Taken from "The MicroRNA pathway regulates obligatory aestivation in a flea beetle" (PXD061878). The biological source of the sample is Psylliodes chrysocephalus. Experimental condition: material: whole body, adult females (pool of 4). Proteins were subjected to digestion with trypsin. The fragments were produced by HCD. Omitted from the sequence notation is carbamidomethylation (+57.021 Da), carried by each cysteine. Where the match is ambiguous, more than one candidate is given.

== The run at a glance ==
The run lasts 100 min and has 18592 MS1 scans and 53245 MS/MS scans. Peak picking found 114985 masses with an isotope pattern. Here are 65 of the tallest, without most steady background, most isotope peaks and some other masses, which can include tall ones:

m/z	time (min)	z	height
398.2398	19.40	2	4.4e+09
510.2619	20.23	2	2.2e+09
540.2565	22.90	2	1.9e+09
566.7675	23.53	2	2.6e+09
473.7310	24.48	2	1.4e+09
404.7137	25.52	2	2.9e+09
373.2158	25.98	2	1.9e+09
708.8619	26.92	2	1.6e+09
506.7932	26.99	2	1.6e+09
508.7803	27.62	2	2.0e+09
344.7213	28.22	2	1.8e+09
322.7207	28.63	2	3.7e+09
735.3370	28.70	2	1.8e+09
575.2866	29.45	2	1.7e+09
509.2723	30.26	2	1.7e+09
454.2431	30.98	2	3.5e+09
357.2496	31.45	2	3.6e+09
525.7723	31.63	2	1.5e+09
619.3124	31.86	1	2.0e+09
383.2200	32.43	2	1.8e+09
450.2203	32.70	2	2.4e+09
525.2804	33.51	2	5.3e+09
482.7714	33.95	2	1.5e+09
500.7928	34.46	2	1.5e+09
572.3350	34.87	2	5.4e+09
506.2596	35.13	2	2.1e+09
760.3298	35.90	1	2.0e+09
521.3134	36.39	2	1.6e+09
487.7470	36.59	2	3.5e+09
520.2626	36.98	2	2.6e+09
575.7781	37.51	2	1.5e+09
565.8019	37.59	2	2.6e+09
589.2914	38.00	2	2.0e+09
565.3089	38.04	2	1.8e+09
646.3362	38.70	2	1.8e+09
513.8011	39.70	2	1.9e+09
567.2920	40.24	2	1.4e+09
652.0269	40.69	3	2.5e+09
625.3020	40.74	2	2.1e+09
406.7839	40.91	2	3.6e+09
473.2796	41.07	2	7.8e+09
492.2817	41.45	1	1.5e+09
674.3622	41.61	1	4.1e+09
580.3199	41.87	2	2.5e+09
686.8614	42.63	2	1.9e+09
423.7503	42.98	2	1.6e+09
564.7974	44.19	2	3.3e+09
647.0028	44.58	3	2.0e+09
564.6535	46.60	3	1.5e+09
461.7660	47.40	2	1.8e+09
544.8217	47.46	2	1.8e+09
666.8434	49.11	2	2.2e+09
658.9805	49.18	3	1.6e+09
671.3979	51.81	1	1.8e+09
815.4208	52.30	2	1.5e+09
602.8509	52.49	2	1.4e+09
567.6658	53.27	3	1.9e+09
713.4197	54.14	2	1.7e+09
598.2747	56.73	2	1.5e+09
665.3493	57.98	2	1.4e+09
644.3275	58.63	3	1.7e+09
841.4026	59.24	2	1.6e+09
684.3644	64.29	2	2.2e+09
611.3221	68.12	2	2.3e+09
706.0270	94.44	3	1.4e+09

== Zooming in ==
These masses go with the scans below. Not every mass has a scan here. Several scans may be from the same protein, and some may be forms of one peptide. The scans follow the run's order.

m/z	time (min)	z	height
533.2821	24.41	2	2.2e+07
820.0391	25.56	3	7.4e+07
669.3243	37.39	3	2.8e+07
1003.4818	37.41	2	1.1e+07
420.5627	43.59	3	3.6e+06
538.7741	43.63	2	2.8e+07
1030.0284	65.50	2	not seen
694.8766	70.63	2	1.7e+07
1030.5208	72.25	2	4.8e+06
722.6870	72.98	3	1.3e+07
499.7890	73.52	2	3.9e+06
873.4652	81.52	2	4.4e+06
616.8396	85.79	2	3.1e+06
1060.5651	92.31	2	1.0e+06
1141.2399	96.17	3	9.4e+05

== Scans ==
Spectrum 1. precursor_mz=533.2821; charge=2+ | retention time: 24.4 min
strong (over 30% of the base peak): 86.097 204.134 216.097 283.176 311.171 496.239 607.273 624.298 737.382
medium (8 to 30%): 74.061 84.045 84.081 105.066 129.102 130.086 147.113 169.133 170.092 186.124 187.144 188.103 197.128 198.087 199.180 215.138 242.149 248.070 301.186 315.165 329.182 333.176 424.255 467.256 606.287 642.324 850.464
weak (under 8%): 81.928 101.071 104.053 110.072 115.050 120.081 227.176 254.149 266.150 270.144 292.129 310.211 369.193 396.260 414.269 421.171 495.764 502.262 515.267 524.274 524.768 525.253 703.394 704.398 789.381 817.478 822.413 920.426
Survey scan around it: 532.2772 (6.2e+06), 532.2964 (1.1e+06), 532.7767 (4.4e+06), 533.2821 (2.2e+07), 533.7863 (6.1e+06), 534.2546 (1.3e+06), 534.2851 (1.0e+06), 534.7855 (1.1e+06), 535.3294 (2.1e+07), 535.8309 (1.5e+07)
Peaks accounted for: 147.11 = y1 | 204.13 = y2 | 333.18 = y3 | 496.24 = y4 | 624.30 = y5 | 737.38 = y6 | 369.19 = y6^2 | 850.46 = y7 | 115.05 = b2 | 216.10 = b3 | 329.18 = b4 | 129.10 = y1-H2O | 130.09 = y1-NH3 | 186.12 = y2-H2O | 315.17 = y3-H2O | 606.29 = y5-H2O | 607.27 = y5-NH3 | 467.26 = y8-H2O^2 | 495.76 = y9-H2O^2 | 198.09 = b3-H2O | 311.17 = b4-H2O | 424.26 = b5-H2O | 188.10 = a3 | 301.19 = a4 | 524.27 = precursor-H2O^2 | 524.77 = precursor-NH3^2 | 187.14 = internal-TL-CO | 197.13 = internal-TL-H2O | 199.18 = internal-LI-CO | 215.14 = internal-TL | 227.18 = internal-LI | 242.15 = internal-IQ | 292.13 = internal-QY | 421.17 = internal-QYE | 74.06 = imm(T) | 84.05 = imm(E-H2O) | 84.08 = imm(K-NH3) | 86.10 = imm(L/I) | 101.07 = imm(Q)
Peptide: GGTLIQYEGK
Confidence: 99%

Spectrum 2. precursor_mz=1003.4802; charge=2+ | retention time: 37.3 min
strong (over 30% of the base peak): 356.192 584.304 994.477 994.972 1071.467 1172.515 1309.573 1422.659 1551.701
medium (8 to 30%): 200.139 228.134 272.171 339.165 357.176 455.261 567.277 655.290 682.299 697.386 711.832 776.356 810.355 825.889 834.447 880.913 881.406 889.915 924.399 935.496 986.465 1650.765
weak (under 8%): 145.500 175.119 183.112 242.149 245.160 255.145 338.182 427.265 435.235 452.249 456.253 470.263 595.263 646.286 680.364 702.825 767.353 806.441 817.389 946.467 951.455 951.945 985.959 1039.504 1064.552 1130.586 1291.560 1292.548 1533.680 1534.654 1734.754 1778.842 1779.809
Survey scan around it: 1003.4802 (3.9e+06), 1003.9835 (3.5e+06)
Peaks accounted for: 175.12 = y1 | 272.17 = y2 | 435.24 = y3 | 595.26 = y4 | 682.30 = y5 | 810.36 = y6 | 924.40 = y7 | 1071.47 = y8 | 1172.52 = y9 | 1309.57 = y10 | 655.29 = y10^2 | 1422.66 = y11 | 711.83 = y11^2 | 1551.70 = y12 | 776.36 = y12^2 | 1650.77 = y13 | 825.89 = y13^2 | 1778.84 = y14 | 889.92 = y14^2 | 946.47 = y15^2 | 228.13 = b2 | 356.19 = b3 | 455.26 = b4 | 584.30 = b5 | 697.39 = b6 | 834.45 = b7 | 935.50 = b8 | 255.15 = y2-NH3 | 1291.56 = y10-H2O | 1292.55 = y10-NH3 | 646.29 = y10-H2O^2 | 702.83 = y11-H2O^2 | 1533.68 = y12-H2O | 767.35 = y12-H2O^2 | 880.91 = y14-H2O^2 | 881.41 = y14-NH3^2 | 338.18 = b3-H2O | 339.17 = b3-NH3 | 567.28 = b5-NH3 | 680.36 = b6-NH3 | 1064.55 = b9-H2O | 200.14 = a2 | 427.27 = a4 | 994.48 = precursor-H2O^2 | 994.97 = precursor-NH3^2 | 242.15 = internal-LQ | 357.18 = internal-QVE | 470.26 = internal-LQVE
Peptide: NLQVEIHTFNQSCYPR
Confidence: 99%

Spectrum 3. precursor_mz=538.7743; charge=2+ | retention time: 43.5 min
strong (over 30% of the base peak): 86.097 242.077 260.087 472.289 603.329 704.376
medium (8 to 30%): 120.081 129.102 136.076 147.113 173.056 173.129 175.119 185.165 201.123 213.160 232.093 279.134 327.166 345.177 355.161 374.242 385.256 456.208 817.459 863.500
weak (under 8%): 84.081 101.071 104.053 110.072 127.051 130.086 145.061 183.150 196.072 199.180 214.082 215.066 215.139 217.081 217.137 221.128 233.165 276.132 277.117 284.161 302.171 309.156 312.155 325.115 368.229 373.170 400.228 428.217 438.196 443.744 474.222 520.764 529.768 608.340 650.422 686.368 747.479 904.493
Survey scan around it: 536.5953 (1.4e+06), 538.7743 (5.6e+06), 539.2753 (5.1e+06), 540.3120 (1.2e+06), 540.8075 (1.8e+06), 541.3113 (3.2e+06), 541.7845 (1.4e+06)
Peaks accounted for: 175.12 = y1 | 385.26 = y3 | 472.29 = y4 | 603.33 = y5 | 302.17 = y5^2 | 704.38 = y6 | 817.46 = y7 | 904.49 = y8 | 173.06 = b2 | 260.09 = b3 | 373.17 = b4 | 474.22 = b5 | 368.23 = y3-NH3 | 686.37 = y6-H2O | 400.23 = y7-H2O^2 | 443.74 = y8-H2O^2 | 242.08 = b3-H2O | 355.16 = b4-H2O | 456.21 = b5-H2O | 145.06 = a2 | 232.09 = a3 | 345.18 = a4 | 529.77 = precursor-H2O^2 | 173.13 = internal-SL-CO | 201.12 = internal-SL | 215.14 = internal-LT | 86.10 = imm(L/I) | 104.05 = imm(M)
Peptide: N(deam)GSLTMSPLR
Confidence: 99%

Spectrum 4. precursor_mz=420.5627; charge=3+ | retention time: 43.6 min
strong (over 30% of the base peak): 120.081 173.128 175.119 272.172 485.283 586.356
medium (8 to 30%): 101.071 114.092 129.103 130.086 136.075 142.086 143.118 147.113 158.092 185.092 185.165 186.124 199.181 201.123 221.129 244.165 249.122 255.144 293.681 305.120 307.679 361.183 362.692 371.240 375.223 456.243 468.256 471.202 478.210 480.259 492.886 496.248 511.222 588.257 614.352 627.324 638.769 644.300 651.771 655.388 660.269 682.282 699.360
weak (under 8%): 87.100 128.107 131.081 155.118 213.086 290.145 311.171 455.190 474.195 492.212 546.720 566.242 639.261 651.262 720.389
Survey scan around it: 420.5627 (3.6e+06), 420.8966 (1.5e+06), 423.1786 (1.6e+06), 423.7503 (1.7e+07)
Peaks accounted for: 175.12 = y1 | 272.17 = y2 | 371.24 = y3 | 186.12 = y3^2 | 485.28 = y4 | 655.39 = y6 | 249.12 = b2 | 492.21 = b5 | 158.09 = y1-NH3 | 255.14 = y2-NH3 | 468.26 = y4-NH3 | 474.20 = b5-H2O | 644.30 = b7-H2O | 221.13 = a2 | 311.17 = internal-NVP | 120.08 = imm(F)
Peptide: TFEGGIGINVPR
Confidence: 99%

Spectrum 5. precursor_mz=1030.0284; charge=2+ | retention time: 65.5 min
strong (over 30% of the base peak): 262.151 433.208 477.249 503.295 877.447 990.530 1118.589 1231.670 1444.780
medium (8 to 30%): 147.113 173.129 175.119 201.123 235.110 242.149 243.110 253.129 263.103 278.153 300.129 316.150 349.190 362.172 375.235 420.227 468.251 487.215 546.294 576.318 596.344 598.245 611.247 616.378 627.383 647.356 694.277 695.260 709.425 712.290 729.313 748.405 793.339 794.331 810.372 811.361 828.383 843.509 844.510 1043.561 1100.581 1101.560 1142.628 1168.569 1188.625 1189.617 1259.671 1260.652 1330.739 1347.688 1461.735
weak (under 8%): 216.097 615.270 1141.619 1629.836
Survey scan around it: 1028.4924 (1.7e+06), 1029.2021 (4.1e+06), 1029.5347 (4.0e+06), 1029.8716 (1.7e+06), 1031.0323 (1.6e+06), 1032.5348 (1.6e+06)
Peaks accounted for: 147.11 = y1 | 278.15 = y2 | 349.19 = y3 | 420.23 = y4 | 477.25 = y5 | 576.32 = y6 | 647.36 = y7 | 748.41 = y8 | 877.45 = y9 | 990.53 = y10 | 1118.59 = y11 | 1231.67 = y12 | 1330.74 = y13 | 1444.78 = y14 | 201.12 = b2 | 316.15 = b3 | 487.22 = b5 | 615.27 = b6 | 729.31 = b7 | 828.38 = b8 | 1100.58 = y11-H2O | 1101.56 = y11-NH3 | 598.25 = b6-NH3 | 712.29 = b7-NH3 | 810.37 = b8-H2O | 811.36 = b8-NH3 | 173.13 = a2 | 242.15 = internal-IQ | 243.11 = internal-QN | 300.13 = internal-NGQ
Peptide: SLDNGQNVIQLETAVGAAMK
Confidence: 99%

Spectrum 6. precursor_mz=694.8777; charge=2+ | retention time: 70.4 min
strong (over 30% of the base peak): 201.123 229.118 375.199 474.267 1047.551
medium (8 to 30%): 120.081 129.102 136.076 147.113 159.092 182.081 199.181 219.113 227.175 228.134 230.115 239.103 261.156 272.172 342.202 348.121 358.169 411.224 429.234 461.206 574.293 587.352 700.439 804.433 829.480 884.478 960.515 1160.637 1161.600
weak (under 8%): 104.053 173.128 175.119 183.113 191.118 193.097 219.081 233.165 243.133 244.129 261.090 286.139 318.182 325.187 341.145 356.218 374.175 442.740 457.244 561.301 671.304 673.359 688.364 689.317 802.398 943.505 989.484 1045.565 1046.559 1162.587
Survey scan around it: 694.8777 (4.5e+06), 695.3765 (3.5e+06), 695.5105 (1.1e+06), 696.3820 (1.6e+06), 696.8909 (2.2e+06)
Peaks accounted for: 147.11 = y1 | 261.16 = y2 | 375.20 = y3 | 474.27 = y4 | 587.35 = y5 | 700.44 = y6 | 829.48 = y7 | 960.52 = y8 | 1047.55 = y9 | 1160.64 = y10 | 229.12 = b2 | 342.20 = b3 | 429.23 = b4 | 689.32 = b6 | 802.40 = b7 | 129.10 = y1-H2O | 244.13 = y2-NH3 | 358.17 = y3-NH3 | 457.24 = y4-NH3 | 411.22 = b4-H2O | 671.30 = b6-H2O | 201.12 = a2 | 199.18 = internal-LL-CO | 219.08 = internal-SM | 227.18 = internal-LL | 243.13 = internal-EI | 261.09 = internal-ME | 348.12 = internal-SME | 356.22 = internal-EII | 374.18 = internal-MEI | 461.21 = internal-LSME | 104.05 = imm(M)
Peptide: DLLSMEIIVNNK
Confidence: 99%

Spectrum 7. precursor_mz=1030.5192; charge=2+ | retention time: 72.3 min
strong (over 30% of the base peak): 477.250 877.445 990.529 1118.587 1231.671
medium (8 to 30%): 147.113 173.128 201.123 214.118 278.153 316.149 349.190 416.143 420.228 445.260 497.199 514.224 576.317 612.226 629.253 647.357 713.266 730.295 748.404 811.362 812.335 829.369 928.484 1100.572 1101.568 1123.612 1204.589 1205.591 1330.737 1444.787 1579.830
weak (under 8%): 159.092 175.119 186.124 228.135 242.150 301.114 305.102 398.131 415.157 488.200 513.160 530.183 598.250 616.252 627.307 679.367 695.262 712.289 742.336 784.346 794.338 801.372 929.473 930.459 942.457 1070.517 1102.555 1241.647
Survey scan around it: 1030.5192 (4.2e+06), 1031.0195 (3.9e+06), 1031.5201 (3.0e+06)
Against scan 5, the neutral mass is about 0.98 Da heavier. The peaks in common include that scan's y7, y8, y9, y10, y11, y12, y13 and y14. Moved by the same mass: that scan's b5 to 488.20, b6 to 616.25, b7 to 730.30, b8 to 829.37.
Peaks accounted for: 147.11 = y1 | 278.15 = y2 | 349.19 = y3 | 420.23 = y4 | 477.25 = y5 | 576.32 = y6 | 647.36 = y7 | 748.40 = y8 | 877.45 = y9 | 990.53 = y10 | 1118.59 = y11 | 1231.67 = y12 | 1330.74 = y13 | 1444.79 = y14 | 930.46 = y18^2 | 201.12 = b2 | 316.15 = b3 | 488.20 = b5 | 616.25 = b6 | 730.30 = b7 | 829.37 = b8 | 942.46 = b9 | 1070.52 = b10 | 1100.57 = y11-H2O | 1101.57 = y11-NH3 | 598.25 = b6-H2O | 712.29 = b7-H2O | 713.27 = b7-NH3 | 811.36 = b8-H2O | 812.34 = b8-NH3 | 173.13 = a2 | 801.37 = a8 | 186.12 = internal-NV-CO | 214.12 = internal-NV | 228.14 = internal-AVG | 242.15 = internal-IQ | 301.11 = internal-N(deam)GQ | 415.16 = internal-N(deam)GQN | 416.14 = internal-DN(deam)GQ
Peptide: SLDN(deam)GQNVIQLETAVGAAMK
Confidence: 98%

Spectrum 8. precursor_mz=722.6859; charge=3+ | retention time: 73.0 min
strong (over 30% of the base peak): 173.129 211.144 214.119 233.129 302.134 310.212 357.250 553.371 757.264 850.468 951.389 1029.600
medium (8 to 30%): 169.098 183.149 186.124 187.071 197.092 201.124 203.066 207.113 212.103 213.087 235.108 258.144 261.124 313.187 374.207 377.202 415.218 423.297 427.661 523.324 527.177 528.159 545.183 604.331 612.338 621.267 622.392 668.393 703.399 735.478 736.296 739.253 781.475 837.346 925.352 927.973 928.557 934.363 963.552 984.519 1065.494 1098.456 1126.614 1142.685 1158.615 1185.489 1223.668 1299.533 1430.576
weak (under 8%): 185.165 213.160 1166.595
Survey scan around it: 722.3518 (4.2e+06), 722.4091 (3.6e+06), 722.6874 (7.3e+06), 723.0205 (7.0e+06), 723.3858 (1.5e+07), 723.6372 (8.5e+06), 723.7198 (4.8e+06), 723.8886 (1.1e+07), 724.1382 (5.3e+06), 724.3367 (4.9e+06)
Peaks accounted for: 377.20 = y3 | 621.27 = y5 | 736.30 = y6 | 837.35 = y7 | 951.39 = y8 | 1098.46 = y9 | 1185.49 = y10 | 1299.53 = y11 | 1430.58 = y12 | 214.12 = b2 | 313.19 = b3 | 523.32 = b5 | 622.39 = b6 | 735.48 = b7 | 258.14 = y2-H2O | 302.13 = y5-H2O^2 | 934.36 = y8-NH3 | 197.09 = b2-NH3 | 186.12 = a2 | 310.21 = internal-VPL | 423.30 = internal-PLVL
Peptide: VNVPLVLMNSFNTDEDTEK picked at isotope +1
Confidence: 99%

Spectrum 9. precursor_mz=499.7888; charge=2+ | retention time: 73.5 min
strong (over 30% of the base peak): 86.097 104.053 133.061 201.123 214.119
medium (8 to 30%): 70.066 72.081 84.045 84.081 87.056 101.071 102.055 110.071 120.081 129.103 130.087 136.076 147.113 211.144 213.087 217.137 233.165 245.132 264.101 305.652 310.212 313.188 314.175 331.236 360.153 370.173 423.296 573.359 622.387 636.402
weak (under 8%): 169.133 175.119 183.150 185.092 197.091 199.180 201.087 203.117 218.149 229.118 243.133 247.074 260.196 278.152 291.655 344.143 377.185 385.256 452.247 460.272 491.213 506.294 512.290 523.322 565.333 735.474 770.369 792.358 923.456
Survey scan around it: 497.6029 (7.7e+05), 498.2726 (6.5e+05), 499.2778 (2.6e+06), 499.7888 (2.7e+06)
Peaks accounted for: 133.06 = y1 | 264.10 = y2 | 377.19 = y3 | 214.12 = b2 | 313.19 = b3 | 523.32 = b5 | 622.39 = b6 | 735.47 = b7 | 247.07 = y2-NH3 | 360.15 = y3-NH3 | 197.09 = b2-NH3 | 506.29 = b5-NH3 | 183.15 = internal-PL-CO | 211.14 = internal-PL | 217.14 = internal-LM-CO | 245.13 = internal-LM | 310.21 = internal-VPL | 423.30 = internal-PLVL | 70.07 = imm(P) | 72.08 = imm(V) | 86.10 = imm(L/I) | 87.06 = imm(N) | 104.05 = imm(M)
Peptide: VNVPLVLMN
Confidence: 99%

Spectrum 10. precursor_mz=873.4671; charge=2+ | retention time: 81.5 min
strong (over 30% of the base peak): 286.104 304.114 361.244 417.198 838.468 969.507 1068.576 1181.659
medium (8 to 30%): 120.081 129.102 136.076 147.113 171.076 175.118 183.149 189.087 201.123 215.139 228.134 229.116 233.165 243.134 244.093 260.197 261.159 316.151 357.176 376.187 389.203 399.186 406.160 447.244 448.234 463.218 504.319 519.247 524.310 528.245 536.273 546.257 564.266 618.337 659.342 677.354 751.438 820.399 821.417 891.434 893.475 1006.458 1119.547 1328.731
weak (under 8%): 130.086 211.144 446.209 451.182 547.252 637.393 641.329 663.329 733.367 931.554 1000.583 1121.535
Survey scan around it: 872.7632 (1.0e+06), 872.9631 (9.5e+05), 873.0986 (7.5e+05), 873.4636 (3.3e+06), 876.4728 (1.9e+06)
Peaks accounted for: 147.11 = y1 | 260.20 = y2 | 361.24 = y3 | 524.31 = y4 | 637.39 = y5 | 751.44 = y6 | 838.47 = y7 | 969.51 = y8 | 1068.58 = y9 | 1181.66 = y10 | 1328.73 = y11 | 189.09 = b2 | 304.11 = b3 | 417.20 = b4 | 564.27 = b5 | 677.35 = b6 | 129.10 = y1-H2O | 130.09 = y1-NH3 | 171.08 = b2-H2O | 286.10 = b3-H2O | 399.19 = b4-H2O | 546.26 = b5-H2O | 659.34 = b6-H2O | 389.20 = a4 | 536.27 = a5 | 201.12 = internal-DL-CO | 215.14 = internal-TL | 228.13 = internal-NL | 229.12 = internal-DL | 233.17 = internal-LF-CO | 261.16 = internal-LF | 316.15 = internal-SDL | 376.19 = internal-DLF | 446.21 = internal-MSNL | 463.22 = internal-SDLF | 120.08 = imm(F) | 136.08 = imm(Y)
Peptide: TSDLFLVMSNLYTLK picked at isotope +1
Confidence: 99%

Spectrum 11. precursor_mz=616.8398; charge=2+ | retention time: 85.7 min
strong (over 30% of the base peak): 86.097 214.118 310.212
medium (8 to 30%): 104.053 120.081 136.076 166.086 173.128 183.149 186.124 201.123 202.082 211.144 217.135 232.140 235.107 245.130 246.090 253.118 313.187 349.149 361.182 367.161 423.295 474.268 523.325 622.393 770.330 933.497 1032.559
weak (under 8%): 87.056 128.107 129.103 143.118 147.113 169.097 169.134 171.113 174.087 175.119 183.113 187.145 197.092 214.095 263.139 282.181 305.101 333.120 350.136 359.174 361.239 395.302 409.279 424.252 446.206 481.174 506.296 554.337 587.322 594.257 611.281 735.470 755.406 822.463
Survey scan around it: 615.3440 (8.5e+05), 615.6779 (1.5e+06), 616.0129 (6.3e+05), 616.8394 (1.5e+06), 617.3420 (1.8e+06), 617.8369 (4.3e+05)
Relative to scan 9, the neutral mass is about 234.10 Da heavier. The peaks in common include that scan's b2, b3, b5, b6 and b7. Moved by the same mass: scan 9's y1 to 367.16 (y3 here), y3 to 611.28 (y5 here).
Peaks accounted for: 166.09 = y1 | 253.12 = y2 | 367.16 = y3 | 611.28 = y5 | 214.12 = b2 | 313.19 = b3 | 523.33 = b5 | 622.39 = b6 | 735.47 = b7 | 235.11 = y2-H2O | 349.15 = y3-H2O | 350.14 = y3-NH3 | 481.17 = y4-NH3 | 594.26 = y5-NH3 | 197.09 = b2-NH3 | 506.30 = b5-NH3 | 186.12 = a2 | 174.09 = internal-NS-CO | 183.15 = internal-PL-CO | 202.08 = internal-NS | 211.14 = internal-PL | 217.14 = internal-LM-CO | 245.13 = internal-LM | 246.09 = internal-MN | 310.21 = internal-VPL | 333.12 = internal-MNS | 359.17 = internal-LMN | 409.28 = internal-VPLV | 423.30 = internal-PLVL | 424.25 = internal-NVPL | 446.21 = internal-LMNS | 554.34 = internal-PLVLM | 86.10 = imm(L/I) | 87.06 = imm(N) | 104.05 = imm(M) | 120.08 = imm(F)
Peptide: VNVPLVLMNSF
Confidence: 99%

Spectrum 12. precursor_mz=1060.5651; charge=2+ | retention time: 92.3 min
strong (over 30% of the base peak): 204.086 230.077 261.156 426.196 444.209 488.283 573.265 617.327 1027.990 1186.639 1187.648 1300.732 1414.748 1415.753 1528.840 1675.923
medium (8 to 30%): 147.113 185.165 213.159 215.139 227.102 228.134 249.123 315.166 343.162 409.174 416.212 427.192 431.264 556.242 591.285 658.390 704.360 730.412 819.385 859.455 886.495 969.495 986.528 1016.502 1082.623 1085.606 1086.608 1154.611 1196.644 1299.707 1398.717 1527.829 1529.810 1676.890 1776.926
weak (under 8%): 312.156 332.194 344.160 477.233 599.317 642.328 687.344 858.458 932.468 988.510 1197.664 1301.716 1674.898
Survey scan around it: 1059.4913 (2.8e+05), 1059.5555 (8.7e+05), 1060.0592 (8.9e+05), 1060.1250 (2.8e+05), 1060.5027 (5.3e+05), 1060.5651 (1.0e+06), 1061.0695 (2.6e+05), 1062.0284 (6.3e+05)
Peaks accounted for: 147.11 = y1 | 261.16 = y2 | 488.28 = y4 | 617.33 = y5 | 730.41 = y6 | 858.46 = y7 | 986.53 = y8 | 1085.61 = y9 | 1186.64 = y10 | 1299.71 = y11 | 1414.75 = y12 | 1527.83 = y13 | 1674.90 = y14 | 230.08 = b2 | 343.16 = b3 | 444.21 = b4 | 591.29 = b5 | 704.36 = b6 | 819.39 = b7 | 932.47 = b8 | 599.32 = y5-H2O | 969.50 = y8-NH3 | 426.20 = b4-H2O | 573.27 = b5-H2O | 687.34 = b6-NH3 | 1016.50 = b9-NH3 | 315.17 = a3 | 416.21 = a4 | 215.14 = internal-LT | 228.13 = internal-VQ | 249.12 = internal-TF | 477.23 = internal-N(deam)LTF | 859.46 = y7 iso1 | 1086.61 = y9 iso1 | 1187.65 = y10 iso1 | 1415.75 = y12 iso1 | 1528.84 = y13 iso1
Peptide: NN(deam)LTFLDLTVQQIENLNK picked at isotope +2
Confidence: 45%
Competing matches: N(deam)NLTFLDLTVQQIENLNK picked at isotope +2 45%

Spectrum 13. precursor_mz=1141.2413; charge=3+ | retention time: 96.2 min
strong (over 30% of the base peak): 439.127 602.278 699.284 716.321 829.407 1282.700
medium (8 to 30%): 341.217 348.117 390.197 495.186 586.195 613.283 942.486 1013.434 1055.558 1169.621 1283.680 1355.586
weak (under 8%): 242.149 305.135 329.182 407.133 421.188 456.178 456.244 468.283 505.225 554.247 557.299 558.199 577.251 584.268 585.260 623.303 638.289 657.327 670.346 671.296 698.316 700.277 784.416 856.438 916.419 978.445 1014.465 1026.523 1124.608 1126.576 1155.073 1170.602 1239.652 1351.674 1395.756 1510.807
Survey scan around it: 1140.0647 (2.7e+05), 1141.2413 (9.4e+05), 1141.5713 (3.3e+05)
Peaks accounted for: 390.20 = y3 | 505.23 = y4 | 602.28 = y5 | 716.32 = y6 | 829.41 = y7 | 942.49 = y8 | 1055.56 = y9 | 1169.62 = y10 | 1282.70 = y11 | 1395.76 = y12 | 439.13 = b3 | 586.20 = b4 | 699.28 = b5 | 1013.43 = b8 | 1355.59 = b11 | 584.27 = y5-H2O | 585.26 = y5-NH3 | 698.32 = y6-H2O | 558.20 = a4 | 242.15 = internal-LGA | 329.18 = internal-GATV | 341.22 = internal-LNI | 421.19 = internal-CFI | 456.24 = internal-IDNL
Peptide: DYCFISNIDNLGATVDLNILNLLLNPDNEK picked at isotope +1
Confidence: 60%
Competing matches: DYCFISNIDNLGATVDLN(deam)ILNLLLNPDNEK 25%; DYCFISNIDNLGATVDLNILN(deam)LLLNPDNEK 10%

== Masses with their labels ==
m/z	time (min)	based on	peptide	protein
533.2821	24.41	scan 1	GGTLIQYEGK	UTP--glucose-1-phosphate uridylyltransferase (A0A9P0CL36)
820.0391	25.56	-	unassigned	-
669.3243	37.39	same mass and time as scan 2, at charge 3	NLQVEIHTFNQSCYPR	UTP--glucose-1-phosphate uridylyltransferase (A0A9P0CL36)
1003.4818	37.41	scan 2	NLQVEIHTFNQSCYPR	UTP--glucose-1-phosphate uridylyltransferase (A0A9P0CL36)
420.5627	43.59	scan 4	TFEGGIGINVPR	UTP--glucose-1-phosphate uridylyltransferase (A0A9P0CL36)
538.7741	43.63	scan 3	N(deam)GSLTMSPLR	UTP--glucose-1-phosphate uridylyltransferase (A0A9P0CL36)
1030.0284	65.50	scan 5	SLDNGQNVIQLETAVGAAMK	UTP--glucose-1-phosphate uridylyltransferase (A0A9P0CL36)
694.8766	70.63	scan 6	DLLSMEIIVNNK	UTP--glucose-1-phosphate uridylyltransferase (A0A9P0CL36)
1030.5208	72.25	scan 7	SLDN(deam)GQNVIQLETAVGAAMK	UTP--glucose-1-phosphate uridylyltransferase (A0A9P0CL36)
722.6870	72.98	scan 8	VNVPLVLMNSFNTDEDTEK picked at isotope +1	UTP--glucose-1-phosphate uridylyltransferase (A0A9P0CL36)
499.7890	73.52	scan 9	VNVPLVLMN	UTP--glucose-1-phosphate uridylyltransferase (A0A9P0CL36)
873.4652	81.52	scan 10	TSDLFLVMSNLYTLK picked at isotope +1	UTP--glucose-1-phosphate uridylyltransferase (A0A9P0CL36)
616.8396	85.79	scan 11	VNVPLVLMNSF	UTP--glucose-1-phosphate uridylyltransferase (A0A9P0CL36)
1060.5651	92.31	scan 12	NN(deam)LTFLDLTVQQIENLNK picked at isotope +2 (uncertain)	UTP--glucose-1-phosphate uridylyltransferase (A0A9P0CL36)
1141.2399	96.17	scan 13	DYCFISNIDNLGATVDLNILNLLLNPDNEK picked at isotope +1 (uncertain)	UTP--glucose-1-phosphate uridylyltransferase (A0A9P0CL36)

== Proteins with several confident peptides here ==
- Scans 1, 2, 3, 4, 5, 6, 7, 8, 9, 10, 11, 12 and 13: 12 peptides of UTP--glucose-1-phosphate uridylyltransferase (PSYICH_LOCUS2641, A0A9P0CL36). These scans cover residues 139-156, 160-178, 185-200, 249-278, 297-306, 351-394 and 403-427 of its 514 residues.